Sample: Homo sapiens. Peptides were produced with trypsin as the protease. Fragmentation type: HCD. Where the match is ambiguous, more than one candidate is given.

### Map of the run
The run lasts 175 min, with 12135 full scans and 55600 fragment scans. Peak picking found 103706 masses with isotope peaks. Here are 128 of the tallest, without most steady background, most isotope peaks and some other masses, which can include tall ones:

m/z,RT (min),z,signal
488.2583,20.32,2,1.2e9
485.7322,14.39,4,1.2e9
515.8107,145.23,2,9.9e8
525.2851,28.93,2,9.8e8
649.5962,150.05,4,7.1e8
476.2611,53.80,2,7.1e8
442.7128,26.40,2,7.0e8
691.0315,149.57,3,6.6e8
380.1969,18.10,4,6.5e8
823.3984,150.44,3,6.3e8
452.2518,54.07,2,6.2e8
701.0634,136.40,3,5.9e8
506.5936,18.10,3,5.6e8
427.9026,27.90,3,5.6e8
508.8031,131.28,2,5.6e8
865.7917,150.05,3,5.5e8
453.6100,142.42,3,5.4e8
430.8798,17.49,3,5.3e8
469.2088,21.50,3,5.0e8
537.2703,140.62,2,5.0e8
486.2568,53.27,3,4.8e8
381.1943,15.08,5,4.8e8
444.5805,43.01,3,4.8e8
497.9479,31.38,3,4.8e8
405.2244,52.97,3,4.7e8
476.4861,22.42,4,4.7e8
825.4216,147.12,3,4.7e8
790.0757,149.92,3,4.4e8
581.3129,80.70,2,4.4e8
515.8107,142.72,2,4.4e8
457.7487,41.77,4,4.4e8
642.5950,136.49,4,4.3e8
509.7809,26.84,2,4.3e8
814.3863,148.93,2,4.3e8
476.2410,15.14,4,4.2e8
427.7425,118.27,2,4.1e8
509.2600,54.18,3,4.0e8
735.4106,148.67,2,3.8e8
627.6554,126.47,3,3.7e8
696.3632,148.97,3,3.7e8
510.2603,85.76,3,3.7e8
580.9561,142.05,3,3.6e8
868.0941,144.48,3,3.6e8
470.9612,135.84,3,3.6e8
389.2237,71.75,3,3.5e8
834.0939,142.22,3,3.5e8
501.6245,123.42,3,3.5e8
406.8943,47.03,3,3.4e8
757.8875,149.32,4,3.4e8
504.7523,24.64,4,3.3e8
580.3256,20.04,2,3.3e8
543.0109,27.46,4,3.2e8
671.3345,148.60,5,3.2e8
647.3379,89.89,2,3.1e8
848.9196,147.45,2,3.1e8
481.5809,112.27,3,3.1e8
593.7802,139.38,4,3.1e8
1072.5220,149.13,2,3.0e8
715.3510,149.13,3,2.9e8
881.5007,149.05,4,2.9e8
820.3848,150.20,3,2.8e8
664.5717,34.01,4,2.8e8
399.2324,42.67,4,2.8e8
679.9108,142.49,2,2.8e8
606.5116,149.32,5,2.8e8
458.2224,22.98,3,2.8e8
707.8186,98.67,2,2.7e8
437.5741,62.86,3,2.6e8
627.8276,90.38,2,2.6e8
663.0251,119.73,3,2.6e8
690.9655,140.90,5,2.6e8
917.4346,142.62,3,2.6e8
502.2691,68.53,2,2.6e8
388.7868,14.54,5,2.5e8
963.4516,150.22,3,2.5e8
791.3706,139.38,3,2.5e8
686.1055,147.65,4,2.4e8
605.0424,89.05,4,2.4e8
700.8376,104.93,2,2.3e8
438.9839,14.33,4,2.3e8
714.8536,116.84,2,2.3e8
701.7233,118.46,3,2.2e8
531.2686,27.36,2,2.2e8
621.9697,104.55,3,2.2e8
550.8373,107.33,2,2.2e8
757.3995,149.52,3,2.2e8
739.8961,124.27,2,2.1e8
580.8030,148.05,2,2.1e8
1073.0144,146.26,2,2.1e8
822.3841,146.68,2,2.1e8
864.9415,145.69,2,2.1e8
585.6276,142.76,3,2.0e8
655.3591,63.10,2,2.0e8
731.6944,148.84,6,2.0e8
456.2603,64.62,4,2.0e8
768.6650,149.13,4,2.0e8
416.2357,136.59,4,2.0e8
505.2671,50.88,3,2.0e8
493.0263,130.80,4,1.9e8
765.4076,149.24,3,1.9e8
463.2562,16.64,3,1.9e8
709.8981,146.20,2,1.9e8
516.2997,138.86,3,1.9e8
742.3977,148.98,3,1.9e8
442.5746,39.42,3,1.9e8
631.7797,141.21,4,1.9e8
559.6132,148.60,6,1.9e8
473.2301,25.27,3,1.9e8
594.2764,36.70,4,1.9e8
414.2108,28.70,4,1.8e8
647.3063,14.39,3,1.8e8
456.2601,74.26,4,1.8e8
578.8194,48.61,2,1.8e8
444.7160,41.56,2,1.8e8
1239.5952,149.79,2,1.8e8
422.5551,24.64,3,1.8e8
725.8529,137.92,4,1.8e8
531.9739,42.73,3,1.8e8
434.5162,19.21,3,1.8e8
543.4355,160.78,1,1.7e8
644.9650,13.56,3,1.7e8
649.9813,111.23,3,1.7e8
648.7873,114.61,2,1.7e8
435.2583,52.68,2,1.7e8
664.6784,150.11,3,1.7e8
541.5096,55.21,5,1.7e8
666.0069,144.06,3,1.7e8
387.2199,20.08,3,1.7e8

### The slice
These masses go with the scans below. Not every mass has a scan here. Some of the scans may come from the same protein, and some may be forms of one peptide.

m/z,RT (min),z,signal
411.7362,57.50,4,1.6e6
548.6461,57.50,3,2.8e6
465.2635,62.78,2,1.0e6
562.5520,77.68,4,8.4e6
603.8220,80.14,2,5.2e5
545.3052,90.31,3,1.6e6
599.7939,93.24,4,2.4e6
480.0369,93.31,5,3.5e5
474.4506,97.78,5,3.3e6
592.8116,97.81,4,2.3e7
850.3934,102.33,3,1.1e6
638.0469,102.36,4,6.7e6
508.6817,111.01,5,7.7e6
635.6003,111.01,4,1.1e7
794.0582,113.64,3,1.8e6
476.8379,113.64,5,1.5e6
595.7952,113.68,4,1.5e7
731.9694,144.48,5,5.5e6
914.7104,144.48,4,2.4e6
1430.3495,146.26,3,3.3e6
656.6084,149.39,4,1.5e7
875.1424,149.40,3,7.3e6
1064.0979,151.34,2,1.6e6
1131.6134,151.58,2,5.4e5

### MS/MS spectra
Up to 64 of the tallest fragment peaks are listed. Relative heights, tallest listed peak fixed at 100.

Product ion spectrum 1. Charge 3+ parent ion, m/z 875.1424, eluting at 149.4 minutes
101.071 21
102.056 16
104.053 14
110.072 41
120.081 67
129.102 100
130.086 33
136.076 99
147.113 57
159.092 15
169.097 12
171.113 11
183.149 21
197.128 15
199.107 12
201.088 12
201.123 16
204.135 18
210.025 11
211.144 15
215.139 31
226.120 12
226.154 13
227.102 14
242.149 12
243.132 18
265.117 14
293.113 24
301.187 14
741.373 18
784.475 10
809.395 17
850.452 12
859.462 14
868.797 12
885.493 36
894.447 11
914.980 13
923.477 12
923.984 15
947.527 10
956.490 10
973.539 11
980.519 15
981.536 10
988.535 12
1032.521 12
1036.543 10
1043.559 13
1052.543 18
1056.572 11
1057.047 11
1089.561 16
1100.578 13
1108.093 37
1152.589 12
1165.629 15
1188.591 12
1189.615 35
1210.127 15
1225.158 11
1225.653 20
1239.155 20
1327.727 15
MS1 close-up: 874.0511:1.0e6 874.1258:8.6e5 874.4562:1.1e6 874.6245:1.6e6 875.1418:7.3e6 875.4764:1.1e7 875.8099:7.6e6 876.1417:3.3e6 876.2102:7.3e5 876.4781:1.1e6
Leading candidate: AEAETLVSRVLFEGTRAVGVEYVK
Assignment confidence: 90%
Other contenders: -
Protein: Choline dehydrogenase, mitochondrial (CHDH, Q8NE62)
Fragment matches:
101.071 21 unassigned
102.056 16 Imm-E
104.053 14 unassigned
110.072 41 unassigned
120.081 67 Imm-F
129.102 100 y(1)-H2O
130.086 33 y(1)-NH3
136.076 99 Imm-Y
147.113 57 y(1)
159.092 15 unassigned
169.097 12 unassigned
171.113 11 unassigned
183.149 21 unassigned
197.128 15 unassigned
199.107 12 unassigned
201.088 12 b(2)
201.123 16 unassigned
204.135 18 unassigned
210.025 11 unassigned
211.144 15 unassigned
215.139 31 unassigned
226.120 12 unassigned
226.154 13 unassigned
227.102 14 unassigned
242.149 12 unassigned
243.132 18 unassigned
265.117 14 unassigned
293.113 24 unassigned
301.187 14 unassigned
741.373 18 unassigned
784.475 10 unassigned
809.395 17 unassigned
850.452 12 unassigned
859.462 14 unassigned
868.797 12 unassigned
885.493 36 unassigned
894.447 11 unassigned
914.980 13 unassigned
923.477 12 unassigned
923.984 15 unassigned
947.527 10 unassigned
956.490 10 unassigned
973.539 11 unassigned
980.519 15 unassigned
981.536 10 unassigned
988.535 12 unassigned
1032.521 12 unassigned
1036.543 10 unassigned
1043.559 13 b(20)²⁺
1052.543 18 unassigned
1056.572 11 b(10)
1057.047 11 unassigned
1089.561 16 unassigned
1100.578 13 unassigned
1108.093 37 b(21)²⁺
1152.589 12 unassigned
1165.629 15 unassigned
1188.591 12 unassigned
1189.615 35 b(22)²⁺
1210.127 15 unassigned
1225.158 11 unassigned
1225.653 20 unassigned
1239.155 20 b(23)²⁺
1327.727 15 unassigned

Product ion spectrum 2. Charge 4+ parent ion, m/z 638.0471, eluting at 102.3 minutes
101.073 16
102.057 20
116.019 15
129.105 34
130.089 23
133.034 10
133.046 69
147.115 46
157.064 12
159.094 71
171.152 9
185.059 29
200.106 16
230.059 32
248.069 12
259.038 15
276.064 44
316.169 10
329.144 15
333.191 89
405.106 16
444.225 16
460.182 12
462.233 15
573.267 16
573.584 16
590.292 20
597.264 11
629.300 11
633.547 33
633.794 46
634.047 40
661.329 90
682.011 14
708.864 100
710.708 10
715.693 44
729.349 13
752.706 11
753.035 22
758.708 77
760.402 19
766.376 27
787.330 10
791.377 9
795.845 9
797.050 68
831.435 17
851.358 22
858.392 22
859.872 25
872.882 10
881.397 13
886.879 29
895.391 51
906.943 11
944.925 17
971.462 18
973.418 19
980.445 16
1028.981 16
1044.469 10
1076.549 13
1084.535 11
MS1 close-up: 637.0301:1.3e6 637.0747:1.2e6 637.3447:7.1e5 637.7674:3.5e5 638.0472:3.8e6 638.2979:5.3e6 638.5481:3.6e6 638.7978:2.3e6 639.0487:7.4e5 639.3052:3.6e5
Leading candidate: C[Carbamidomethyl]DETQREVDTREAQAVAQEWK
Assignment confidence: 99%
Other contenders: -
Protein: GTP-binding protein Di-Ras1 (DIRAS1, O95057)
Fragment matches:
101.073 16 unassigned
102.057 20 unassigned
116.019 15 unassigned
129.105 34 unassigned
130.089 23 unassigned
133.034 10 unassigned
133.046 69 unassigned
147.115 46 unassigned
157.064 12 unassigned
159.094 71 unassigned
171.152 9 unassigned
185.059 29 unassigned
200.106 16 unassigned
230.059 32 unassigned
248.069 12 a(2)
259.038 15 unassigned
276.064 44 b(2)
316.169 10 unassigned
329.144 15 internal EAQ
333.191 89 y(2)
405.106 16 b(3)
444.225 16 y(3)-H2O
460.182 12 b(7)²⁺
462.233 15 y(3)
573.267 16 y(4)-NH3
573.584 16 b(14)³⁺
590.292 20 y(4)
597.264 11 b(15)³⁺
629.300 11 unassigned
633.547 33 parent-H2O⁴⁺
633.794 46 parent-NH3⁴⁺
634.047 40 parent-NH3⁴⁺ 13C
661.329 90 y(5)
682.011 14 y(17)³⁺
708.864 100 y(12)²⁺
710.708 10 unassigned
715.693 44 y(18)³⁺
729.349 13 unassigned
752.706 11 unassigned
753.035 22 unassigned
758.708 77 y(19)³⁺
760.402 19 y(6)
766.376 27 y(13)²⁺
787.330 10 b(13)-NH3²⁺
791.377 9 unassigned
795.845 9 b(13)²⁺
797.050 68 y(20)³⁺
831.435 17 y(7)
851.358 22 b(14)-NH3²⁺
858.392 22 unassigned
859.872 25 b(14)²⁺
872.882 10 unassigned
881.397 13 unassigned
886.879 29 b(15)-NH3²⁺
895.391 51 b(15)²⁺
906.943 11 unassigned
944.925 17 b(16)²⁺
971.462 18 unassigned
973.418 19 unassigned
980.445 16 b(17)²⁺
1028.981 16 unassigned
1044.469 10 b(18)²⁺
1076.549 13 unassigned
1084.535 11 unassigned

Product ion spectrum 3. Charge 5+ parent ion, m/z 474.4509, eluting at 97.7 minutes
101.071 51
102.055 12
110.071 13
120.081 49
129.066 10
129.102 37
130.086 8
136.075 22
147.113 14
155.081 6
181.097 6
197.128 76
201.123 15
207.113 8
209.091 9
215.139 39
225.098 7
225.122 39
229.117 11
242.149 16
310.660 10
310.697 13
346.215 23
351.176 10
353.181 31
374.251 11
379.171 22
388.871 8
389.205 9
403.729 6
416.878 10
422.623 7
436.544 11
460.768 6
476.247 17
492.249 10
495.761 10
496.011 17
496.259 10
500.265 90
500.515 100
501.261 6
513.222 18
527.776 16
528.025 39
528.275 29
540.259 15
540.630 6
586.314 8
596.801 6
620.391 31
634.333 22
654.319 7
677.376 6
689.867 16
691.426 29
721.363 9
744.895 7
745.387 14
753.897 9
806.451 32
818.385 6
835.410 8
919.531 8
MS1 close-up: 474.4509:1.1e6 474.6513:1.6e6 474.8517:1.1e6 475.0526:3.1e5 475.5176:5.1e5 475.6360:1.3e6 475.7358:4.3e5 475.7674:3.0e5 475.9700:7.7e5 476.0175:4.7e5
Leading candidate: ELQPGSHIQSDKEIDAFVRAK
Assignment confidence: 99%
Other contenders: -
Protein: Choline dehydrogenase, mitochondrial (CHDH, Q8NE62)
Fragment matches:
101.071 51 Imm-Q
102.055 12 a(1)
110.071 13 Imm-H
120.081 49 Imm-F
129.066 10 unassigned
129.102 37 y(1)-H2O
130.086 8 y(1)-NH3
136.075 22 unassigned
147.113 14 y(1)
155.081 6 unassigned
181.097 6 unassigned
197.128 76 unassigned
201.123 15 y(2)-NH3
207.113 8 unassigned
209.091 9 unassigned
215.139 39 a(2)
225.098 7 unassigned
225.122 39 b(2)-H2O
229.117 11 unassigned
242.149 16 unassigned
310.660 10 unassigned
310.697 13 y(5)²⁺
346.215 23 y(6)²⁺
351.176 10 unassigned
353.181 31 b(3)-H2O
374.251 11 y(3)
379.171 22 internal PGSH
388.871 8 unassigned
389.205 9 unassigned
403.729 6 y(7)²⁺
416.878 10 unassigned
422.623 7 unassigned
436.544 11 unassigned
460.768 6 unassigned
476.247 17 unassigned
492.249 10 unassigned
495.761 10 unassigned
496.011 17 unassigned
496.259 10 unassigned
500.265 90 unassigned
500.515 100 unassigned
501.261 6 unassigned
513.222 18 unassigned
527.776 16 unassigned
528.025 39 unassigned
528.275 29 unassigned
540.259 15 unassigned
540.630 6 y(14)³⁺
586.314 8 y(15)³⁺
596.801 6 unassigned
620.391 31 y(5)
634.333 22 y(17)³⁺
654.319 7 unassigned
677.376 6 unassigned
689.867 16 y(12)²⁺
691.426 29 y(6)
721.363 9 unassigned
744.895 7 y(13)-H2O²⁺
745.387 14 y(13)-NH3²⁺
753.897 9 y(13)²⁺
806.451 32 y(7)
818.385 6 unassigned
835.410 8 unassigned
919.531 8 y(8)

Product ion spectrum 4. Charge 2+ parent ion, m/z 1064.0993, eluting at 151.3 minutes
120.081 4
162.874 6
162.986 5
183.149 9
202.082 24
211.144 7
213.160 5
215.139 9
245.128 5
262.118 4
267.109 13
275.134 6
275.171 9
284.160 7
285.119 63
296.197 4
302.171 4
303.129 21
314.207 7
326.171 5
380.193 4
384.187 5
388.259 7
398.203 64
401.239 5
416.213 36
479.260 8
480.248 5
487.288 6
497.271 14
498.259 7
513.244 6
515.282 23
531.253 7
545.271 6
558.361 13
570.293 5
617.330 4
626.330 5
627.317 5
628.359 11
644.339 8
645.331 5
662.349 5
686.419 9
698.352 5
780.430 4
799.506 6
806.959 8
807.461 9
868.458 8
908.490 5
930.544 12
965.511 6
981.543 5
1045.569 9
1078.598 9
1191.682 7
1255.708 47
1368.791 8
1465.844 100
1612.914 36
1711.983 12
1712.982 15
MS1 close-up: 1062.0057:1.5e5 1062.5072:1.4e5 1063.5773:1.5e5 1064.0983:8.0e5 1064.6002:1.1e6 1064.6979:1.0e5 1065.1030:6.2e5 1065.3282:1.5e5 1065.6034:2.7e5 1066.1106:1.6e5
Leading candidate: NSTIVFPLPIDMLQGIIGAK
Assignment confidence: 99%
Other contenders: -
Protein: Stomatin (STOM, P27105)
Fragment matches:
120.081 4 Imm-F
162.874 6 unassigned
162.986 5 unassigned
183.149 9 internal PL-CO
202.082 24 b(2)
211.144 7 internal PL
213.160 5 internal IV
215.139 9 internal TI
245.128 5 internal FP
262.118 4 unassigned
267.109 13 unassigned
275.134 6 a(3)
275.171 9 y(3)
284.160 7 internal STI-H2O
285.119 63 b(3)-H2O
296.197 4 internal TIV-H2O
302.171 4 internal STI
303.129 21 b(3)
314.207 7 internal TIV
326.171 5 internal PID
380.193 4 unassigned
384.187 5 unassigned
388.259 7 y(4)
398.203 64 b(4)-H2O
401.239 5 internal STIV
416.213 36 b(4)
479.260 8 unassigned
480.248 5 unassigned
487.288 6 a(5)
497.271 14 b(5)-H2O
498.259 7 b(5)-NH3
513.244 6 unassigned
515.282 23 b(5)
531.253 7 unassigned
545.271 6 unassigned
558.361 13 y(6)
570.293 5 internal PIDML
617.330 4 unassigned
626.330 5 unassigned
627.317 5 unassigned
628.359 11 y(12)²⁺
644.339 8 b(6)-H2O
645.331 5 b(6)-NH3
662.349 5 b(6)
686.419 9 y(7)
698.352 5 internal PIDMLQ
780.430 4 unassigned
799.506 6 y(8)
806.959 8 y(15)²⁺
807.461 9 y(15)²⁺ 13C
868.458 8 unassigned
908.490 5 unassigned
930.544 12 y(9)
965.511 6 unassigned
981.543 5 unassigned
1045.569 9 y(10)
1078.598 9 unassigned
1191.682 7 unassigned
1255.708 47 y(12)
1368.791 8 y(13)
1465.844 100 y(14)
1612.914 36 y(15)
1711.983 12 y(16)
1712.982 15 y(16) 13C

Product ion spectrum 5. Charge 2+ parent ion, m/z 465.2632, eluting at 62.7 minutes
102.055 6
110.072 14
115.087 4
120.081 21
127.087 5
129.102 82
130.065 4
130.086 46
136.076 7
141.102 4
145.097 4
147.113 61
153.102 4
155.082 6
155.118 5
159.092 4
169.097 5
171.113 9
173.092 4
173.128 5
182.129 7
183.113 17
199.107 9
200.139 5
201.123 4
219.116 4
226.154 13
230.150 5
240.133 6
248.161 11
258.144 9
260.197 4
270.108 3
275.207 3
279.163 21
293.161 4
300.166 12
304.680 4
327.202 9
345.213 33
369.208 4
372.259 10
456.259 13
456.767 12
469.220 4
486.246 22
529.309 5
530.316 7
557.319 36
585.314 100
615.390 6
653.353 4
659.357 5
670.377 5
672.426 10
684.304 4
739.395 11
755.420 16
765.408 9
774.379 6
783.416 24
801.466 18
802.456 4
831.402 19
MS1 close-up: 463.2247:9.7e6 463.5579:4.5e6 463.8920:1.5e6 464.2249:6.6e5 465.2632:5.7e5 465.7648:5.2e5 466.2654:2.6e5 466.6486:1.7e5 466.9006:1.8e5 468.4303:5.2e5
Leading candidate: [Acetyl]-TRWVPTK
Assignment confidence: 99%
Other contenders: -
Protein: Dedicator of cytokinesis protein 1 (DOCK1, Q14185)
Fragment matches:
102.055 6 unassigned
110.072 14 unassigned
115.087 4 unassigned
120.081 21 unassigned
127.087 5 unassigned
129.102 82 y(1)-H2O
130.065 4 unassigned
130.086 46 y(1)-NH3
136.076 7 unassigned
141.102 4 unassigned
145.097 4 unassigned
147.113 61 y(1)
153.102 4 unassigned
155.082 6 unassigned
155.118 5 unassigned
159.092 4 Imm-W
169.097 5 unassigned
171.113 9 internal PT-CO
173.092 4 unassigned
173.128 5 unassigned
182.129 7 unassigned
183.113 17 unassigned
199.107 9 internal PT
200.139 5 unassigned
201.123 4 unassigned
219.116 4 unassigned
226.154 13 unassigned
230.150 5 y(2)-H2O
240.133 6 unassigned
248.161 11 y(2)
258.144 9 unassigned
260.197 4 unassigned
270.108 3 unassigned
275.207 3 unassigned
279.163 21 unassigned
293.161 4 b(4)²⁺
300.166 12 b(2)
304.680 4 unassigned
327.202 9 y(3)-H2O
345.213 33 y(3)
369.208 4 unassigned
372.259 10 unassigned
456.259 13 parent-H2O²⁺
456.767 12 unassigned
469.220 4 b(3)-NH3
486.246 22 b(3)
529.309 5 unassigned
530.316 7 unassigned
557.319 36 a(4)
585.314 100 b(4)
615.390 6 unassigned
653.353 4 unassigned
659.357 5 unassigned
670.377 5 unassigned
672.426 10 unassigned
684.304 4 unassigned
739.395 11 unassigned
755.420 16 a(6)
765.408 9 b(6)-H2O
774.379 6 unassigned
783.416 24 b(6)
801.466 18 unassigned
802.456 4 unassigned
831.402 19 unassigned

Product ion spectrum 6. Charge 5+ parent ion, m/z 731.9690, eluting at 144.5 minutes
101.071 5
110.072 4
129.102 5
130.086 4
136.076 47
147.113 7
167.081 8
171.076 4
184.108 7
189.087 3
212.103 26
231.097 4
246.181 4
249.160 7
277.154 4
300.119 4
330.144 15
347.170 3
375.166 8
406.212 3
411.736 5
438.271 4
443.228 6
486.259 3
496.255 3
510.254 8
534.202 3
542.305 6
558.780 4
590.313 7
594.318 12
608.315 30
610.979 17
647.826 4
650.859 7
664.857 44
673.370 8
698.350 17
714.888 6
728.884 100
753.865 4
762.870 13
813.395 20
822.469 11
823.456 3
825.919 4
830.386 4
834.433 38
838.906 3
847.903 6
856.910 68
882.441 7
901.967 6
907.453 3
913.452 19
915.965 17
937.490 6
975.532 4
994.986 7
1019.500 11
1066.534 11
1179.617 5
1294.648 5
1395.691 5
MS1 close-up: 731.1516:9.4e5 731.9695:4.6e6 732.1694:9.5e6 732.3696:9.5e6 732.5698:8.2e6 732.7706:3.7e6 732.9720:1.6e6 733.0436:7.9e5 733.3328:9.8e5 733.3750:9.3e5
Leading candidate: LRSANPQDHPVIQPNYLSTETDIEDFRLC[Carbamidomethyl]VK
Assignment confidence: 99%
Other contenders: -
Protein: Choline dehydrogenase, mitochondrial (CHDH, Q8NE62)
Fragment matches:
101.071 5 Imm-Q
110.072 4 Imm-H
129.102 5 y(1)-H2O
130.086 4 y(1)-NH3
136.076 47 Imm-Y
147.113 7 y(1)
167.081 8 unassigned
171.076 4 internal ST-H2O
184.108 7 internal NP-CO
189.087 3 internal ST
212.103 26 internal NP
231.097 4 internal TE
246.181 4 y(2)
249.160 7 internal YL-CO
277.154 4 internal YL
300.119 4 unassigned
330.144 15 unassigned
347.170 3 unassigned
375.166 8 internal PNY
406.212 3 y(3)
411.736 5 y(6)²⁺
438.271 4 internal PVIQ
443.228 6 unassigned
486.259 3 b(13)³⁺
496.255 3 unassigned
510.254 8 b(9)²⁺
534.202 3 unassigned
542.305 6 b(5)
558.780 4 b(10)²⁺
590.313 7 y(9)²⁺
594.318 12 unassigned
608.315 30 b(11)²⁺
610.979 17 b(16)³⁺
647.826 4 y(10)²⁺
650.859 7 unassigned
664.857 44 b(12)²⁺
673.370 8 unassigned
698.350 17 y(11)²⁺
714.888 6 unassigned
728.884 100 b(13)²⁺
753.865 4 y(12)-H2O²⁺
762.870 13 y(12)²⁺
813.395 20 y(13)²⁺
822.469 11 y(6)
823.456 3 unassigned
825.919 4 b(15)-NH3²⁺
830.386 4 unassigned
834.433 38 b(15)²⁺
838.906 3 unassigned
847.903 6 y(14)-H2O²⁺
856.910 68 y(14)²⁺
882.441 7 b(8)
901.967 6 unassigned
907.453 3 b(16)-NH3²⁺
913.452 19 y(15)²⁺
915.965 17 b(16)²⁺
937.490 6 y(7)
975.532 4 unassigned
994.986 7 y(16)²⁺
1019.500 11 b(9)
1066.534 11 y(8)
1179.617 5 y(9)
1294.648 5 y(10)
1395.691 5 y(11)

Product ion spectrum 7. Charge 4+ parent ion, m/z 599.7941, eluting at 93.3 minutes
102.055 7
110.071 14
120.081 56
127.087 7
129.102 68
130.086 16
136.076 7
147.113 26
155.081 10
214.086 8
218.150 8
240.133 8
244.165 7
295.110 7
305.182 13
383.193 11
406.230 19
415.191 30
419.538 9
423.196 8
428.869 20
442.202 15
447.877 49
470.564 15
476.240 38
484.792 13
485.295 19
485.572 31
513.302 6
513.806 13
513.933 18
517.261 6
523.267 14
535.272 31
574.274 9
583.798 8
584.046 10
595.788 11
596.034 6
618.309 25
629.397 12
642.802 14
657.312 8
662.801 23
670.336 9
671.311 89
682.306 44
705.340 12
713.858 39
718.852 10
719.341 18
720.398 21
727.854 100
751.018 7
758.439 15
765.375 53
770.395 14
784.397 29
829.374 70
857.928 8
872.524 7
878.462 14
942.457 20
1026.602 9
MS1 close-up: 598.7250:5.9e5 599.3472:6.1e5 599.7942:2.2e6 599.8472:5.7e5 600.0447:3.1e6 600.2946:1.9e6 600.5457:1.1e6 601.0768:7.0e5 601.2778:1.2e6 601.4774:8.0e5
Leading candidate: KEEGEAFAREHGLIFM[Oxidation]ETSAK
Assignment confidence: 99%
Other contenders: -
Protein: Ras-related protein Rab-2A (RAB2A, P61019)
Fragment matches:
102.055 7 Imm-E
110.071 14 Imm-H
120.081 56 Imm-F
127.087 7 unassigned
129.102 68 y(1)-H2O
130.086 16 y(1)-NH3
136.076 7 unassigned
147.113 26 y(1)
155.081 10 unassigned
214.086 8 unassigned
218.150 8 y(2)
240.133 8 b(2)-H2O
244.165 7 unassigned
295.110 7 internal FM[Oxidation]
305.182 13 y(3)
383.193 11 y(7)-CH4SO²⁺
406.230 19 y(4)
415.191 30 y(7)²⁺
419.538 9 unassigned
423.196 8 unassigned
428.869 20 b(11)³⁺
442.202 15 unassigned
447.877 49 b(12)³⁺
470.564 15 unassigned
476.240 38 unassigned
484.792 13 unassigned
485.295 19 unassigned
485.572 31 b(13)³⁺
513.302 6 unassigned
513.806 13 unassigned
513.933 18 unassigned
517.261 6 y(5)-H2O
523.267 14 b(14)³⁺
535.272 31 y(5)
574.274 9 b(10)²⁺
583.798 8 parent-CH4SO⁴⁺
584.046 10 parent-CH4SO⁴⁺ 13C
595.788 11 unassigned
596.034 6 unassigned
618.309 25 y(6)-CH4SO
629.397 12 unassigned
642.802 14 b(11)²⁺
657.312 8 unassigned
662.801 23 b(12)-NH3²⁺
670.336 9 unassigned
671.311 89 b(12)²⁺
682.306 44 y(6)
705.340 12 unassigned
713.858 39 unassigned
718.852 10 b(13)-H2O²⁺
719.341 18 b(13)-NH3²⁺
720.398 21 unassigned
727.854 100 b(13)²⁺
751.018 7 unassigned
758.439 15 unassigned
765.375 53 y(7)-CH4SO
770.395 14 unassigned
784.397 29 b(14)²⁺
829.374 70 y(7)
857.928 8 b(15)²⁺
872.524 7 unassigned
878.462 14 y(8)-CH4SO
942.457 20 y(8)
1026.602 9 unassigned

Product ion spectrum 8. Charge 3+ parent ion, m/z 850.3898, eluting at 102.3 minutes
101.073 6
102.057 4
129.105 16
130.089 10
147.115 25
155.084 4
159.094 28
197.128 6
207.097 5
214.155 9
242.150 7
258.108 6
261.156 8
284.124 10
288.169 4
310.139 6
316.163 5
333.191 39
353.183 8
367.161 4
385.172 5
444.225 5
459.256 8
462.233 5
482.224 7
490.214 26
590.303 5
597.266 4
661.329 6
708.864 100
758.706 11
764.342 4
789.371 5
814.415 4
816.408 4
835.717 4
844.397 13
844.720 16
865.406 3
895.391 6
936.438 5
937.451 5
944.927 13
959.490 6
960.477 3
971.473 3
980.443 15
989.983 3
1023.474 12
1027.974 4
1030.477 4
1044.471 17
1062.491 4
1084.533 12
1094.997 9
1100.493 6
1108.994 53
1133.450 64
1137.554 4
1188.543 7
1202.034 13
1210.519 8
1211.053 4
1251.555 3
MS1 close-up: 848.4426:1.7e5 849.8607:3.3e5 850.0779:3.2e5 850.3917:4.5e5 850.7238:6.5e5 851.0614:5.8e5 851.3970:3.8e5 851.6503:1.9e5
The same neutral mass as scan 2, in a different charge state and at about the same time. The peaks in common include scan 2's b(16)²⁺, b(17)²⁺, b(18)²⁺, y(2), y(3), y(5), y(12)²⁺ and y(19)³⁺.
Leading candidate: C[Carbamidomethyl]DETQREVDTREAQAVAQEWK
Assignment confidence: 90%
Other contenders: -
Protein: GTP-binding protein Di-Ras1 (DIRAS1, O95057)
Fragment matches:
101.073 6 unassigned
102.057 4 unassigned
129.105 16 unassigned
130.089 10 unassigned
147.115 25 unassigned
155.084 4 unassigned
159.094 28 unassigned
197.128 6 unassigned
207.097 5 unassigned
214.155 9 unassigned
242.150 7 internal AVA
258.108 6 internal QE
261.156 8 unassigned
284.124 10 unassigned
288.169 4 unassigned
310.139 6 unassigned
316.163 5 y(2)-NH3
333.191 39 y(2)
353.183 8 unassigned
367.161 4 unassigned
385.172 5 unassigned
444.225 5 y(3)-H2O
459.256 8 unassigned
462.233 5 y(3)
482.224 7 unassigned
490.214 26 unassigned
590.303 5 unassigned
597.266 4 unassigned
661.329 6 y(5)
708.864 100 y(12)²⁺
758.706 11 y(19)³⁺
764.342 4 unassigned
789.371 5 unassigned
814.415 4 y(7)-NH3
816.408 4 unassigned
835.717 4 unassigned
844.397 13 parent-H2O³⁺
844.720 16 parent-NH3³⁺
865.406 3 unassigned
895.391 6 b(15)²⁺
936.438 5 unassigned
937.451 5 unassigned
944.927 13 b(16)²⁺
959.490 6 y(8)
960.477 3 unassigned
971.473 3 unassigned
980.443 15 b(17)²⁺
989.983 3 unassigned
1023.474 12 unassigned
1027.974 4 unassigned
1030.477 4 unassigned
1044.471 17 b(18)²⁺
1062.491 4 unassigned
1084.533 12 unassigned
1094.997 9 unassigned
1100.493 6 unassigned
1108.994 53 b(19)²⁺
1133.450 64 b(9)
1137.554 4 y(19)²⁺
1188.543 7 unassigned
1202.034 13 b(20)²⁺
1210.519 8 unassigned
1211.053 4 unassigned
1251.555 3 unassigned

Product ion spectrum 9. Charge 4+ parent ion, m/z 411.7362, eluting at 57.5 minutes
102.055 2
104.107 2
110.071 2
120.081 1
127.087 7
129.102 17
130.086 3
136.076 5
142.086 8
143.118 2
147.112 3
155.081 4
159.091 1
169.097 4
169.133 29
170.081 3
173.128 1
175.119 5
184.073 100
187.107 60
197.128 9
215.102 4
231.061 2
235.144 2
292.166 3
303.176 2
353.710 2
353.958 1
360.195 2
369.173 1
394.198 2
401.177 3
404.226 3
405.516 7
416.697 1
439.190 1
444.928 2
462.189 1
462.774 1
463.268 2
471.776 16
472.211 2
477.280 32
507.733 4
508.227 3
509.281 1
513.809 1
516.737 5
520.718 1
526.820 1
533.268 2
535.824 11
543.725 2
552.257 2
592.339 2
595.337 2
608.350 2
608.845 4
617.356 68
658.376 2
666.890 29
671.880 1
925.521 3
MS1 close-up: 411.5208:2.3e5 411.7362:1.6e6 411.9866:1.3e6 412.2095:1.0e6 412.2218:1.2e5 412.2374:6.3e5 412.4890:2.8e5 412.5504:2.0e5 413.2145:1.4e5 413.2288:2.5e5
Leading candidate: DVPVYKPRTLATQR
Assignment confidence: 99%
Other contenders: -
Protein: Choline dehydrogenase, mitochondrial (CHDH, Q8NE62)
Fragment matches:
102.055 2 unassigned
104.107 2 unassigned
110.071 2 unassigned
120.081 1 unassigned
127.087 7 unassigned
129.102 17 unassigned
130.086 3 unassigned
136.076 5 Imm-Y
142.086 8 unassigned
143.118 2 unassigned
147.112 3 unassigned
155.081 4 unassigned
159.091 1 unassigned
169.097 4 unassigned
169.133 29 internal VP-CO
170.081 3 unassigned
173.128 1 unassigned
175.119 5 y(1)
184.073 100 unassigned
187.107 60 a(2)
197.128 9 internal VP
215.102 4 b(2)
231.061 2 unassigned
235.144 2 unassigned
292.166 3 internal YK
303.176 2 y(2)
353.710 2 unassigned
353.958 1 unassigned
360.195 2 unassigned
369.173 1 unassigned
394.198 2 unassigned
401.177 3 unassigned
404.226 3 y(3)
405.516 7 unassigned
416.697 1 unassigned
439.190 1 unassigned
444.928 2 y(11)³⁺
462.189 1 unassigned
462.774 1 y(8)-H2O²⁺
463.268 2 y(8)-NH3²⁺
471.776 16 y(8)²⁺
472.211 2 unassigned
477.280 32 y(12)³⁺
507.733 4 unassigned
508.227 3 unassigned
509.281 1 unassigned
513.809 1 unassigned
516.737 5 unassigned
520.718 1 unassigned
526.820 1 y(9)-H2O²⁺
533.268 2 unassigned
535.824 11 y(9)²⁺
543.725 2 unassigned
552.257 2 unassigned
592.339 2 unassigned
595.337 2 unassigned
608.350 2 y(10)-H2O²⁺
608.845 4 y(10)-NH3²⁺
617.356 68 y(10)²⁺
658.376 2 y(11)-NH3²⁺
666.890 29 y(11)²⁺
671.880 1 unassigned
925.521 3 y(8)-NH3

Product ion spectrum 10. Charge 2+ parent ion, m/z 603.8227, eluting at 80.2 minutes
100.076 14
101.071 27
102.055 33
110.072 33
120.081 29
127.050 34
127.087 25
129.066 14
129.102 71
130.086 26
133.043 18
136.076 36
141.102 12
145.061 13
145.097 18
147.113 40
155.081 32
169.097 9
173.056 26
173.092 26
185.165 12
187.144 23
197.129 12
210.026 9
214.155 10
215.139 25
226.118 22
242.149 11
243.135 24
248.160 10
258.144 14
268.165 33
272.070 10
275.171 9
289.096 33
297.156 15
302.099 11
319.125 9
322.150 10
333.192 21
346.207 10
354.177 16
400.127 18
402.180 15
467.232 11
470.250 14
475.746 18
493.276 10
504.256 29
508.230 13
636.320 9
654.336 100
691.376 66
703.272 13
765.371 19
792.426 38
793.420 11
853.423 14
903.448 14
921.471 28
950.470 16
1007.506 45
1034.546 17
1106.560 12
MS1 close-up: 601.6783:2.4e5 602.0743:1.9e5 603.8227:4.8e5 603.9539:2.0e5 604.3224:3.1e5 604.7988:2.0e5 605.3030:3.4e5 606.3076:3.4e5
Leading candidate: ATLETPTFAQK
Assignment confidence: 99%
Other contenders: -
Protein: GTPase-activating Rap/Ran-GAP domain-like protein 3 (GARNL3, Q5VVW2)
Fragment matches:
100.076 14 unassigned
101.071 27 Imm-Q
102.055 33 Imm-E
110.072 33 unassigned
120.081 29 Imm-F
127.050 34 unassigned
127.087 25 unassigned
129.066 14 unassigned
129.102 71 y(1)-H2O
130.086 26 y(1)-NH3
133.043 18 unassigned
136.076 36 unassigned
141.102 12 unassigned
145.061 13 unassigned
145.097 18 a(2)
147.113 40 y(1)
155.081 32 b(2)-H2O
169.097 9 unassigned
173.056 26 unassigned
173.092 26 b(2)
185.165 12 unassigned
187.144 23 unassigned
197.129 12 unassigned
210.026 9 unassigned
214.155 10 unassigned
215.139 25 unassigned
226.118 22 unassigned
242.149 11 unassigned
243.135 24 unassigned
248.160 10 unassigned
258.144 14 y(2)-NH3
268.165 33 b(3)-H2O
272.070 10 unassigned
275.171 9 y(2)
289.096 33 unassigned
297.156 15 unassigned
302.099 11 unassigned
319.125 9 unassigned
322.150 10 unassigned
333.192 21 unassigned
346.207 10 y(3)
354.177 16 unassigned
400.127 18 unassigned
402.180 15 unassigned
467.232 11 unassigned
470.250 14 unassigned
475.746 18 unassigned
493.276 10 y(4)
504.256 29 unassigned
508.230 13 unassigned
636.320 9 unassigned
654.336 100 unassigned
691.376 66 y(6)
703.272 13 unassigned
765.371 19 unassigned
792.426 38 y(7)
793.420 11 unassigned
853.423 14 unassigned
903.448 14 y(8)-H2O
921.471 28 y(8)
950.470 16 unassigned
1007.506 45 unassigned
1034.546 17 y(9)
1106.560 12 unassigned
Probably co-isolated: GDEC[Carbamidomethyl]QLVGPAQPSHWK (3+), giving b(2) 173.056, b(3) 302.099, y(2) 333.192, y(3) 470.250, y(5) 654.336, b(6) 703.272, y(9) 1007.506

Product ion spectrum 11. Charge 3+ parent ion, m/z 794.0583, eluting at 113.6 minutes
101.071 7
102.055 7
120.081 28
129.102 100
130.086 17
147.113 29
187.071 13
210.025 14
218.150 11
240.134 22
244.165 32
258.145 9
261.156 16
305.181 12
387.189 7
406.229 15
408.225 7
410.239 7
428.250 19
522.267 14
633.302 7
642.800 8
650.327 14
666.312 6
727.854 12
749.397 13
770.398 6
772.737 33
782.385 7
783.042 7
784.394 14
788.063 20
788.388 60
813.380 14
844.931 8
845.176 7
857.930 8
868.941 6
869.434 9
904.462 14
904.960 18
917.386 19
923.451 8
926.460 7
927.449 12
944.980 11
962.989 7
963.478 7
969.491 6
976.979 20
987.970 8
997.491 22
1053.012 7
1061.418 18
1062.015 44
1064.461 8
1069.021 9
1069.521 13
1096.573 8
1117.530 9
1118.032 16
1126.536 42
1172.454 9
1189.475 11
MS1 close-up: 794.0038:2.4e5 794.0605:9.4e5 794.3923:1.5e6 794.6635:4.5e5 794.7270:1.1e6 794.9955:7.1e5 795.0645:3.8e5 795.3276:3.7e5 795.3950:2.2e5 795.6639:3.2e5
Relative to scan 7, this peptide measures about 15.99 Da lighter. Shared peaks include that scan's b(11)²⁺, b(13)²⁺, b(14)²⁺, b(15)²⁺, y(1), y(2), y(3) and y(4). Moved by the same mass: scan 7's y(6) to 666.312, y(7) to 813.380, y(8) to 926.460.
Leading candidate: KEEGEAFAREHGLIFMETSAK
Assignment confidence: 99%
Other contenders: -
Protein: Ras-related protein Rab-2A (RAB2A, P61019)
Fragment matches:
101.071 7 unassigned
102.055 7 Imm-E
120.081 28 Imm-F
129.102 100 y(1)-H2O
130.086 17 y(1)-NH3
147.113 29 y(1)
187.071 13 internal EG
210.025 14 unassigned
218.150 11 y(2)
240.134 22 b(2)-H2O
244.165 32 unassigned
258.145 9 b(2)
261.156 16 unassigned
305.181 12 y(3)
387.189 7 b(3)
406.229 15 y(4)
408.225 7 unassigned
410.239 7 unassigned
428.250 19 unassigned
522.267 14 unassigned
633.302 7 unassigned
642.800 8 b(11)²⁺
650.327 14 unassigned
666.312 6 y(6)
727.854 12 b(13)²⁺
749.397 13 unassigned
770.398 6 unassigned
772.737 33 unassigned
782.385 7 unassigned
783.042 7 unassigned
784.394 14 b(14)²⁺
788.063 20 unassigned
788.388 60 parent-NH3³⁺
813.380 14 y(7)
844.931 8 unassigned
845.176 7 unassigned
857.930 8 b(15)²⁺
868.941 6 y(15)²⁺
869.434 9 unassigned
904.462 14 y(16)²⁺
904.960 18 y(16)²⁺ 13C
917.386 19 unassigned
923.451 8 b(16)²⁺
926.460 7 y(8)
927.449 12 unassigned
944.980 11 unassigned
962.989 7 unassigned
963.478 7 unassigned
969.491 6 unassigned
976.979 20 unassigned
987.970 8 b(17)²⁺
997.491 22 y(18)²⁺
1053.012 7 y(19)-H2O²⁺
1061.418 18 unassigned
1062.015 44 y(19)²⁺
1064.461 8 unassigned
1069.021 9 unassigned
1069.521 13 unassigned
1096.573 8 y(10)
1117.530 9 b(20)²⁺
1118.032 16 b(20)²⁺ 13C
1126.536 42 y(20)²⁺
1172.454 9 unassigned
1189.475 11 unassigned

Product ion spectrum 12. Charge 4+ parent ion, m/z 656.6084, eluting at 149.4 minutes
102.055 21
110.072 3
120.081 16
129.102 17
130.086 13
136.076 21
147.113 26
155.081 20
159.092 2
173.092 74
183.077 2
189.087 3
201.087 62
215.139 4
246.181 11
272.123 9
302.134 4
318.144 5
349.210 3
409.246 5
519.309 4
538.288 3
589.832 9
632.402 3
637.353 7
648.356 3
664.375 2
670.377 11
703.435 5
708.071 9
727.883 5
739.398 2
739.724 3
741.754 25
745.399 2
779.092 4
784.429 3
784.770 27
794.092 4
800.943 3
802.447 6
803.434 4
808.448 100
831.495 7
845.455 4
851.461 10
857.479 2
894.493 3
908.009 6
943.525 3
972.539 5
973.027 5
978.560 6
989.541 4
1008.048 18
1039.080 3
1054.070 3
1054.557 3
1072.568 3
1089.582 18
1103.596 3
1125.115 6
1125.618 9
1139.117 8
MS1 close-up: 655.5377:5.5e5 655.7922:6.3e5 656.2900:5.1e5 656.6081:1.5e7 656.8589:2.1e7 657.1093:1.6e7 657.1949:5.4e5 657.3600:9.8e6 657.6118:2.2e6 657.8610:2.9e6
Leading candidate: AEAETLVSRVLFEGTRAVGVEYVK
Assignment confidence: 99%
Other contenders: -
Protein: Choline dehydrogenase, mitochondrial (CHDH, Q8NE62)
Fragment matches:
102.055 21 Imm-E
110.072 3 unassigned
120.081 16 Imm-F
129.102 17 y(1)-H2O
130.086 13 y(1)-NH3
136.076 21 Imm-Y
147.113 26 y(1)
155.081 20 unassigned
159.092 2 unassigned
173.092 74 a(2)
183.077 2 b(2)-H2O
189.087 3 unassigned
201.087 62 b(2)
215.139 4 internal TL
246.181 11 y(2)
272.123 9 b(3)
302.134 4 internal AET
318.144 5 unassigned
349.210 3 unassigned
409.246 5 y(3)
519.309 4 unassigned
538.288 3 y(4)
589.832 9 y(11)²⁺
632.402 3 unassigned
637.353 7 y(5)
648.356 3 unassigned
664.375 2 unassigned
670.377 11 y(18)³⁺
703.435 5 unassigned
708.071 9 y(19)³⁺
727.883 5 y(13)²⁺
739.398 2 unassigned
739.724 3 unassigned
741.754 25 y(20)³⁺
745.399 2 unassigned
779.092 4 unassigned
784.429 3 y(14)²⁺
784.770 27 y(21)³⁺
794.092 4 unassigned
800.943 3 unassigned
802.447 6 unassigned
803.434 4 unassigned
808.448 100 y(22)³⁺
831.495 7 unassigned
845.455 4 unassigned
851.461 10 y(23)³⁺
857.479 2 unassigned
894.493 3 unassigned
908.009 6 unassigned
943.525 3 unassigned
972.539 5 unassigned
973.027 5 unassigned
978.560 6 unassigned
989.541 4 unassigned
1008.048 18 unassigned
1039.080 3 unassigned
1054.070 3 unassigned
1054.557 3 unassigned
1072.568 3 unassigned
1089.582 18 unassigned
1103.596 3 unassigned
1125.115 6 unassigned
1125.618 9 unassigned
1139.117 8 unassigned

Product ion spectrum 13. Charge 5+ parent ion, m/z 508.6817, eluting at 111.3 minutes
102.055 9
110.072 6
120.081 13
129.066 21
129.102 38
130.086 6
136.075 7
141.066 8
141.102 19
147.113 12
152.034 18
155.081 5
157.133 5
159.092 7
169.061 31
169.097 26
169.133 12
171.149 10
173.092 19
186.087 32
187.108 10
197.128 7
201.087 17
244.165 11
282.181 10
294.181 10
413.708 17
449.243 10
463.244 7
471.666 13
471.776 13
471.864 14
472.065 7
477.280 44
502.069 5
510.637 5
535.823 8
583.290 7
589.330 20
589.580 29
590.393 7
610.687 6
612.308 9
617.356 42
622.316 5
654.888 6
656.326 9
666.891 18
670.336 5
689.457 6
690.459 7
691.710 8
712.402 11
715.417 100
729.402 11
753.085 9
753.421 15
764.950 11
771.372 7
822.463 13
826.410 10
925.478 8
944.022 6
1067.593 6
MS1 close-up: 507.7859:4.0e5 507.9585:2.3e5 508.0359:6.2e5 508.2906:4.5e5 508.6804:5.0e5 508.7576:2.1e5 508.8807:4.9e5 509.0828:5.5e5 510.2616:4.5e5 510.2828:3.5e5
Against scan 9, this peptide measures about 895.46 Da heavier. Recurring here: scan 9's y(8)²⁺, y(9)²⁺, y(10)²⁺, y(11)²⁺ and y(12)³⁺.
Leading candidate: GQPALWDKDVPVYKPRTLATQR
Assignment confidence: 99%
Other contenders: -
Protein: Choline dehydrogenase, mitochondrial (CHDH, Q8NE62)
Fragment matches:
102.055 9 unassigned
110.072 6 unassigned
120.081 13 unassigned
129.066 21 unassigned
129.102 38 unassigned
130.086 6 unassigned
136.075 7 Imm-Y
141.066 8 unassigned
141.102 19 internal PA-CO
147.113 12 unassigned
152.034 18 unassigned
155.081 5 internal AT-H2O
157.133 5 unassigned
159.092 7 Imm-W
169.061 31 b(2)-NH3
169.097 26 internal PA
169.133 12 internal VP-CO
171.149 10 unassigned
173.092 19 internal AT
186.087 32 b(2)
187.108 10 unassigned
197.128 7 internal VP
201.087 17 unassigned
244.165 11 unassigned
282.181 10 internal PAL
294.181 10 unassigned
413.708 17 unassigned
449.243 10 unassigned
463.244 7 unassigned
471.666 13 y(20)⁵⁺
471.776 13 y(8)²⁺
471.864 14 y(20)⁵⁺ 13C
472.065 7 y(20)⁵⁺ 13C2
477.280 44 y(12)³⁺
502.069 5 unassigned
510.637 5 unassigned
535.823 8 y(9)²⁺
583.290 7 internal PALWD
589.330 20 unassigned
589.580 29 unassigned
590.393 7 unassigned
610.687 6 unassigned
612.308 9 unassigned
617.356 42 y(10)²⁺
622.316 5 unassigned
654.888 6 unassigned
656.326 9 unassigned
666.891 18 y(11)²⁺
670.336 5 unassigned
689.457 6 unassigned
690.459 7 unassigned
691.710 8 y(17)³⁺
712.402 11 unassigned
715.417 100 y(12)²⁺
729.402 11 y(18)³⁺
753.085 9 y(19)³⁺
753.421 15 y(19)³⁺ 13C
764.950 11 y(13)²⁺
771.372 7 unassigned
822.463 13 y(14)²⁺
826.410 10 unassigned
925.478 8 unassigned
944.022 6 y(16)²⁺
1067.593 6 unassigned

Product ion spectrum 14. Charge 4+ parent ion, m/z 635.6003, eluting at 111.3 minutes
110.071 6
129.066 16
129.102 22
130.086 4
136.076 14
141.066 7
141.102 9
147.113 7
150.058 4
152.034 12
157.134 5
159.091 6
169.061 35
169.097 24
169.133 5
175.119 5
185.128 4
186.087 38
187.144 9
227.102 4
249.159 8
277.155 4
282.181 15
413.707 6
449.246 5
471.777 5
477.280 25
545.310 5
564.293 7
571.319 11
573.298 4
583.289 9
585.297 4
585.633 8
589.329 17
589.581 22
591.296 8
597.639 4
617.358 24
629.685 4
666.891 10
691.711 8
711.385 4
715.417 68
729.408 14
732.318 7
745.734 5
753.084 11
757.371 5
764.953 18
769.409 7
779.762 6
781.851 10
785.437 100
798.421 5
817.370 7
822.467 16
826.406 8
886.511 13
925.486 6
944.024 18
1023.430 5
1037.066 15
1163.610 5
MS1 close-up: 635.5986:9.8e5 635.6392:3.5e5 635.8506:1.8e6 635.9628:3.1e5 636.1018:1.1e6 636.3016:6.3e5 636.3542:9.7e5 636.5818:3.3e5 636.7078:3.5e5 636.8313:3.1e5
Same neutral mass as scan 13, in a different charge state and at about the same time. The peaks in common include that scan's y(12)²⁺, y(12)³⁺, y(13)²⁺, y(14)²⁺, y(16)²⁺, y(17)³⁺, y(18)³⁺ and y(19)³⁺.
Leading candidate: GQPALWDKDVPVYKPRTLATQR
Assignment confidence: 99%
Other contenders: -
Protein: Choline dehydrogenase, mitochondrial (CHDH, Q8NE62)
Fragment matches:
110.071 6 unassigned
129.066 16 unassigned
129.102 22 unassigned
130.086 4 unassigned
136.076 14 Imm-Y
141.066 7 unassigned
141.102 9 internal PA-CO
147.113 7 unassigned
150.058 4 unassigned
152.034 12 unassigned
157.134 5 internal AL-CO
159.091 6 Imm-W
169.061 35 b(2)-NH3
169.097 24 internal PA
169.133 5 unassigned
175.119 5 y(1)
185.128 4 internal AL
186.087 38 b(2)
187.144 9 unassigned
227.102 4 unassigned
249.159 8 unassigned
277.155 4 unassigned
282.181 15 internal PAL
413.707 6 unassigned
449.246 5 b(5)-H2O
471.777 5 y(8)²⁺
477.280 25 y(12)³⁺
545.310 5 unassigned
564.293 7 unassigned
571.319 11 y(5)-NH3
573.298 4 unassigned
583.289 9 internal PALWD
585.297 4 unassigned
585.633 8 unassigned
589.329 17 y(20)⁴⁺
589.581 22 y(20)⁴⁺ 13C
591.296 8 unassigned
597.639 4 unassigned
617.358 24 y(10)²⁺
629.685 4 y(16)³⁺
666.891 10 y(11)²⁺
691.711 8 y(17)³⁺
711.385 4 internal PALWDK
715.417 68 y(12)²⁺
729.408 14 y(18)³⁺
732.318 7 unassigned
745.734 5 unassigned
753.084 11 y(19)³⁺
757.371 5 unassigned
764.953 18 y(13)²⁺
769.409 7 unassigned
779.762 6 unassigned
781.851 10 unassigned
785.437 100 y(20)³⁺
798.421 5 unassigned
817.370 7 unassigned
822.467 16 y(14)²⁺
826.406 8 unassigned
886.511 13 y(15)²⁺
925.486 6 unassigned
944.024 18 y(16)²⁺
1023.430 5 unassigned
1037.066 15 y(17)²⁺
1163.610 5 unassigned

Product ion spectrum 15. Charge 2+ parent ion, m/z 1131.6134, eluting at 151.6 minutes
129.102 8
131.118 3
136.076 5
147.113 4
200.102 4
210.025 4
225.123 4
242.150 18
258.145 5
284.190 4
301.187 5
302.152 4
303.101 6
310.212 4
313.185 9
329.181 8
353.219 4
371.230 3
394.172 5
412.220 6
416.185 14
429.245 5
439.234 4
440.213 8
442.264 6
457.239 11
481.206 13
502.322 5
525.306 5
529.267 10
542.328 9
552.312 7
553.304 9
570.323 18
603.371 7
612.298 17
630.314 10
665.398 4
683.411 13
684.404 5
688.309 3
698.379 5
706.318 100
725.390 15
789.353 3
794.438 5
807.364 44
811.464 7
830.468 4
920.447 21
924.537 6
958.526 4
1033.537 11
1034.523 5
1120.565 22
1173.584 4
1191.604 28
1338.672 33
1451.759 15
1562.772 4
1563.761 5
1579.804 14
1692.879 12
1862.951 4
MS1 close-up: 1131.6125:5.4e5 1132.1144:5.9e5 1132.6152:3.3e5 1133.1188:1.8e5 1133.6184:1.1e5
Leading candidate: IQASGILQLFASLLTPQSSC[Carbamidomethyl]K
Assignment confidence: 99%
Other contenders: -
Protein: Rap1 GTPase-GDP dissociation stimulator 1 (RAP1GDS1, P52306)
Fragment matches:
129.102 8 y(1)-H2O
131.118 3 unassigned
136.076 5 unassigned
147.113 4 y(1)
200.102 4 internal QA
210.025 4 unassigned
225.123 4 b(2)-NH3
242.150 18 b(2)
258.145 5 internal SGI
284.190 4 unassigned
301.187 5 unassigned
302.152 4 unassigned
303.101 6 unassigned
310.212 4 unassigned
313.185 9 b(3)
329.181 8 internal ASGI
353.219 4 unassigned
371.230 3 internal SGIL
394.172 5 y(3)
412.220 6 unassigned
416.185 14 unassigned
429.245 5 a(5)
439.234 4 b(5)-H2O
440.213 8 b(5)-NH3
442.264 6 unassigned
457.239 11 b(5)
481.206 13 y(4)
502.322 5 unassigned
525.306 5 unassigned
529.267 10 unassigned
542.328 9 a(6)
552.312 7 b(6)-H2O
553.304 9 b(6)-NH3
570.323 18 b(6)
603.371 7 unassigned
612.298 17 unassigned
630.314 10 unassigned
665.398 4 b(7)-H2O
683.411 13 b(7)
684.404 5 unassigned
688.309 3 y(6)-H2O
698.379 5 unassigned
706.318 100 y(6)
725.390 15 unassigned
789.353 3 y(7)-H2O
794.438 5 b(8)-NH3
807.364 44 y(7)
811.464 7 b(8)
830.468 4 unassigned
920.447 21 y(8)
924.537 6 b(9)
958.526 4 unassigned
1033.537 11 y(9)
1034.523 5 unassigned
1120.565 22 y(10)
1173.584 4 y(11)-H2O
1191.604 28 y(11)
1338.672 33 y(12)
1451.759 15 y(13)
1562.772 4 y(14)-NH3
1563.761 5 unassigned
1579.804 14 y(14)
1692.879 12 y(15)
1862.951 4 unassigned

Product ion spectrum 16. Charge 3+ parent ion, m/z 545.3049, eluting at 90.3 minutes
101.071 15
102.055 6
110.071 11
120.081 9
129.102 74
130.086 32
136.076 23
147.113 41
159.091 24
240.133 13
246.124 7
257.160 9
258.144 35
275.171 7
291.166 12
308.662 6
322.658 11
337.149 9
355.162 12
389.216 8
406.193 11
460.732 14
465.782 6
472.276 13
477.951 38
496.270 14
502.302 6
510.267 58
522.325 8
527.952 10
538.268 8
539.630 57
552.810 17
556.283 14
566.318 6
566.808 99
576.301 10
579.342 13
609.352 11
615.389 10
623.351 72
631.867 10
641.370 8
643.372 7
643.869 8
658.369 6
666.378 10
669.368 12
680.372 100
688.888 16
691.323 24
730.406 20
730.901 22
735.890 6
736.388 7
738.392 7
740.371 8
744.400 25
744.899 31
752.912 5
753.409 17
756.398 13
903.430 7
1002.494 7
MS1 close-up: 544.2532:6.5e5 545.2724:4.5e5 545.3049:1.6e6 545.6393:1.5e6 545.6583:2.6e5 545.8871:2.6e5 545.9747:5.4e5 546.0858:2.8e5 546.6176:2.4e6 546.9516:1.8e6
Leading candidate: SDRRELYVILNQK
Assignment confidence: 98%
Other contenders: -
Protein: Vacuolar fusion protein CCZ1 homolog (CCZ1, P86791)
Fragment matches:
101.071 15 Imm-Q
102.055 6 Imm-E
110.071 11 unassigned
120.081 9 unassigned
129.102 74 y(1)-H2O
130.086 32 y(1)-NH3
136.076 23 Imm-Y
147.113 41 y(1)
159.091 24 unassigned
240.133 13 unassigned
246.124 7 unassigned
257.160 9 y(2)-H2O
258.144 35 y(2)-NH3
275.171 7 y(2)
291.166 12 unassigned
308.662 6 unassigned
322.658 11 b(5)²⁺
337.149 9 unassigned
355.162 12 unassigned
389.216 8 y(3)
406.193 11 unassigned
460.732 14 b(7)²⁺
465.782 6 unassigned
472.276 13 unassigned
477.951 38 y(11)³⁺
496.270 14 unassigned
502.302 6 y(4)
510.267 58 b(8)²⁺
522.325 8 unassigned
527.952 10 unassigned
538.268 8 unassigned
539.630 57 parent-NH3³⁺
552.810 17 unassigned
556.283 14 unassigned
566.318 6 unassigned
566.808 99 b(9)²⁺
576.301 10 unassigned
579.342 13 unassigned
609.352 11 unassigned
615.389 10 unassigned
623.351 72 b(10)²⁺
631.867 10 unassigned
641.370 8 unassigned
643.372 7 unassigned
643.869 8 unassigned
658.369 6 unassigned
666.378 10 unassigned
669.368 12 unassigned
680.372 100 b(11)²⁺
688.888 16 unassigned
691.323 24 unassigned
730.406 20 unassigned
730.901 22 unassigned
735.890 6 b(12)-NH3²⁺
736.388 7 b(12)-NH3²⁺ 13C
738.392 7 unassigned
740.371 8 b(6)-NH3
744.400 25 b(12)²⁺
744.899 31 b(12)²⁺ 13C
752.912 5 unassigned
753.409 17 unassigned
756.398 13 unassigned
903.430 7 b(7)-NH3
1002.494 7 b(8)-NH3

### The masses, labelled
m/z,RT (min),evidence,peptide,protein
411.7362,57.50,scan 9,DVPVYKPRTLATQR,CHDH
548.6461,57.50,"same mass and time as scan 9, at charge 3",DVPVYKPRTLATQR,CHDH
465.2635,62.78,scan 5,[Acetyl]-TRWVPTK,DOCK1
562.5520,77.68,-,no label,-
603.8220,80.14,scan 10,ATLETPTFAQK,GARNL3
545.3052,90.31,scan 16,SDRRELYVILNQK,CCZ1
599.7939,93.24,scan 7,KEEGEAFAREHGLIFM[Oxidation]ETSAK,RAB2A
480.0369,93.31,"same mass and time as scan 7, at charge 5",KEEGEAFAREHGLIFM[Oxidation]ETSAK,RAB2A
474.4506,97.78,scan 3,ELQPGSHIQSDKEIDAFVRAK,CHDH
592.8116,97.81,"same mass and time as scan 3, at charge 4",ELQPGSHIQSDKEIDAFVRAK,CHDH
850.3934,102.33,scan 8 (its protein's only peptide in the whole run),C[Carbamidomethyl]DETQREVDTREAQAVAQEWK,DIRAS1 (rests on one peptide)
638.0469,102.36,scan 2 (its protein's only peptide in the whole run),C[Carbamidomethyl]DETQREVDTREAQAVAQEWK,DIRAS1 (rests on one peptide)
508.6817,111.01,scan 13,GQPALWDKDVPVYKPRTLATQR,CHDH
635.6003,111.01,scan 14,GQPALWDKDVPVYKPRTLATQR,CHDH
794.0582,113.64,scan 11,KEEGEAFAREHGLIFMETSAK,RAB2A
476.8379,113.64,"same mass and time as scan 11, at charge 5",KEEGEAFAREHGLIFMETSAK,RAB2A
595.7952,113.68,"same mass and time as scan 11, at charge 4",KEEGEAFAREHGLIFMETSAK,RAB2A
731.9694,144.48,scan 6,LRSANPQDHPVIQPNYLSTETDIEDFRLC[Carbamidomethyl]VK,CHDH
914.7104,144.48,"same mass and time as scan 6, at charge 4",LRSANPQDHPVIQPNYLSTETDIEDFRLC[Carbamidomethyl]VK,CHDH
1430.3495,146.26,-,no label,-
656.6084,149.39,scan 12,AEAETLVSRVLFEGTRAVGVEYVK,CHDH
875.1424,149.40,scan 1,AEAETLVSRVLFEGTRAVGVEYVK,CHDH
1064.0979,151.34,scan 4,NSTIVFPLPIDMLQGIIGAK,STOM
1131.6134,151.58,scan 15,IQASGILQLFASLLTPQSSC[Carbamidomethyl]K,RAP1GDS1

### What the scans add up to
- Scans 1, 3, 6, 9, 12, 13 and 14: 5 peptides of Choline dehydrogenase, mitochondrial (CHDH, Q8NE62). These scans cover residues 256-279, 437-467, 485-505 and 573-594 of its 594 residues.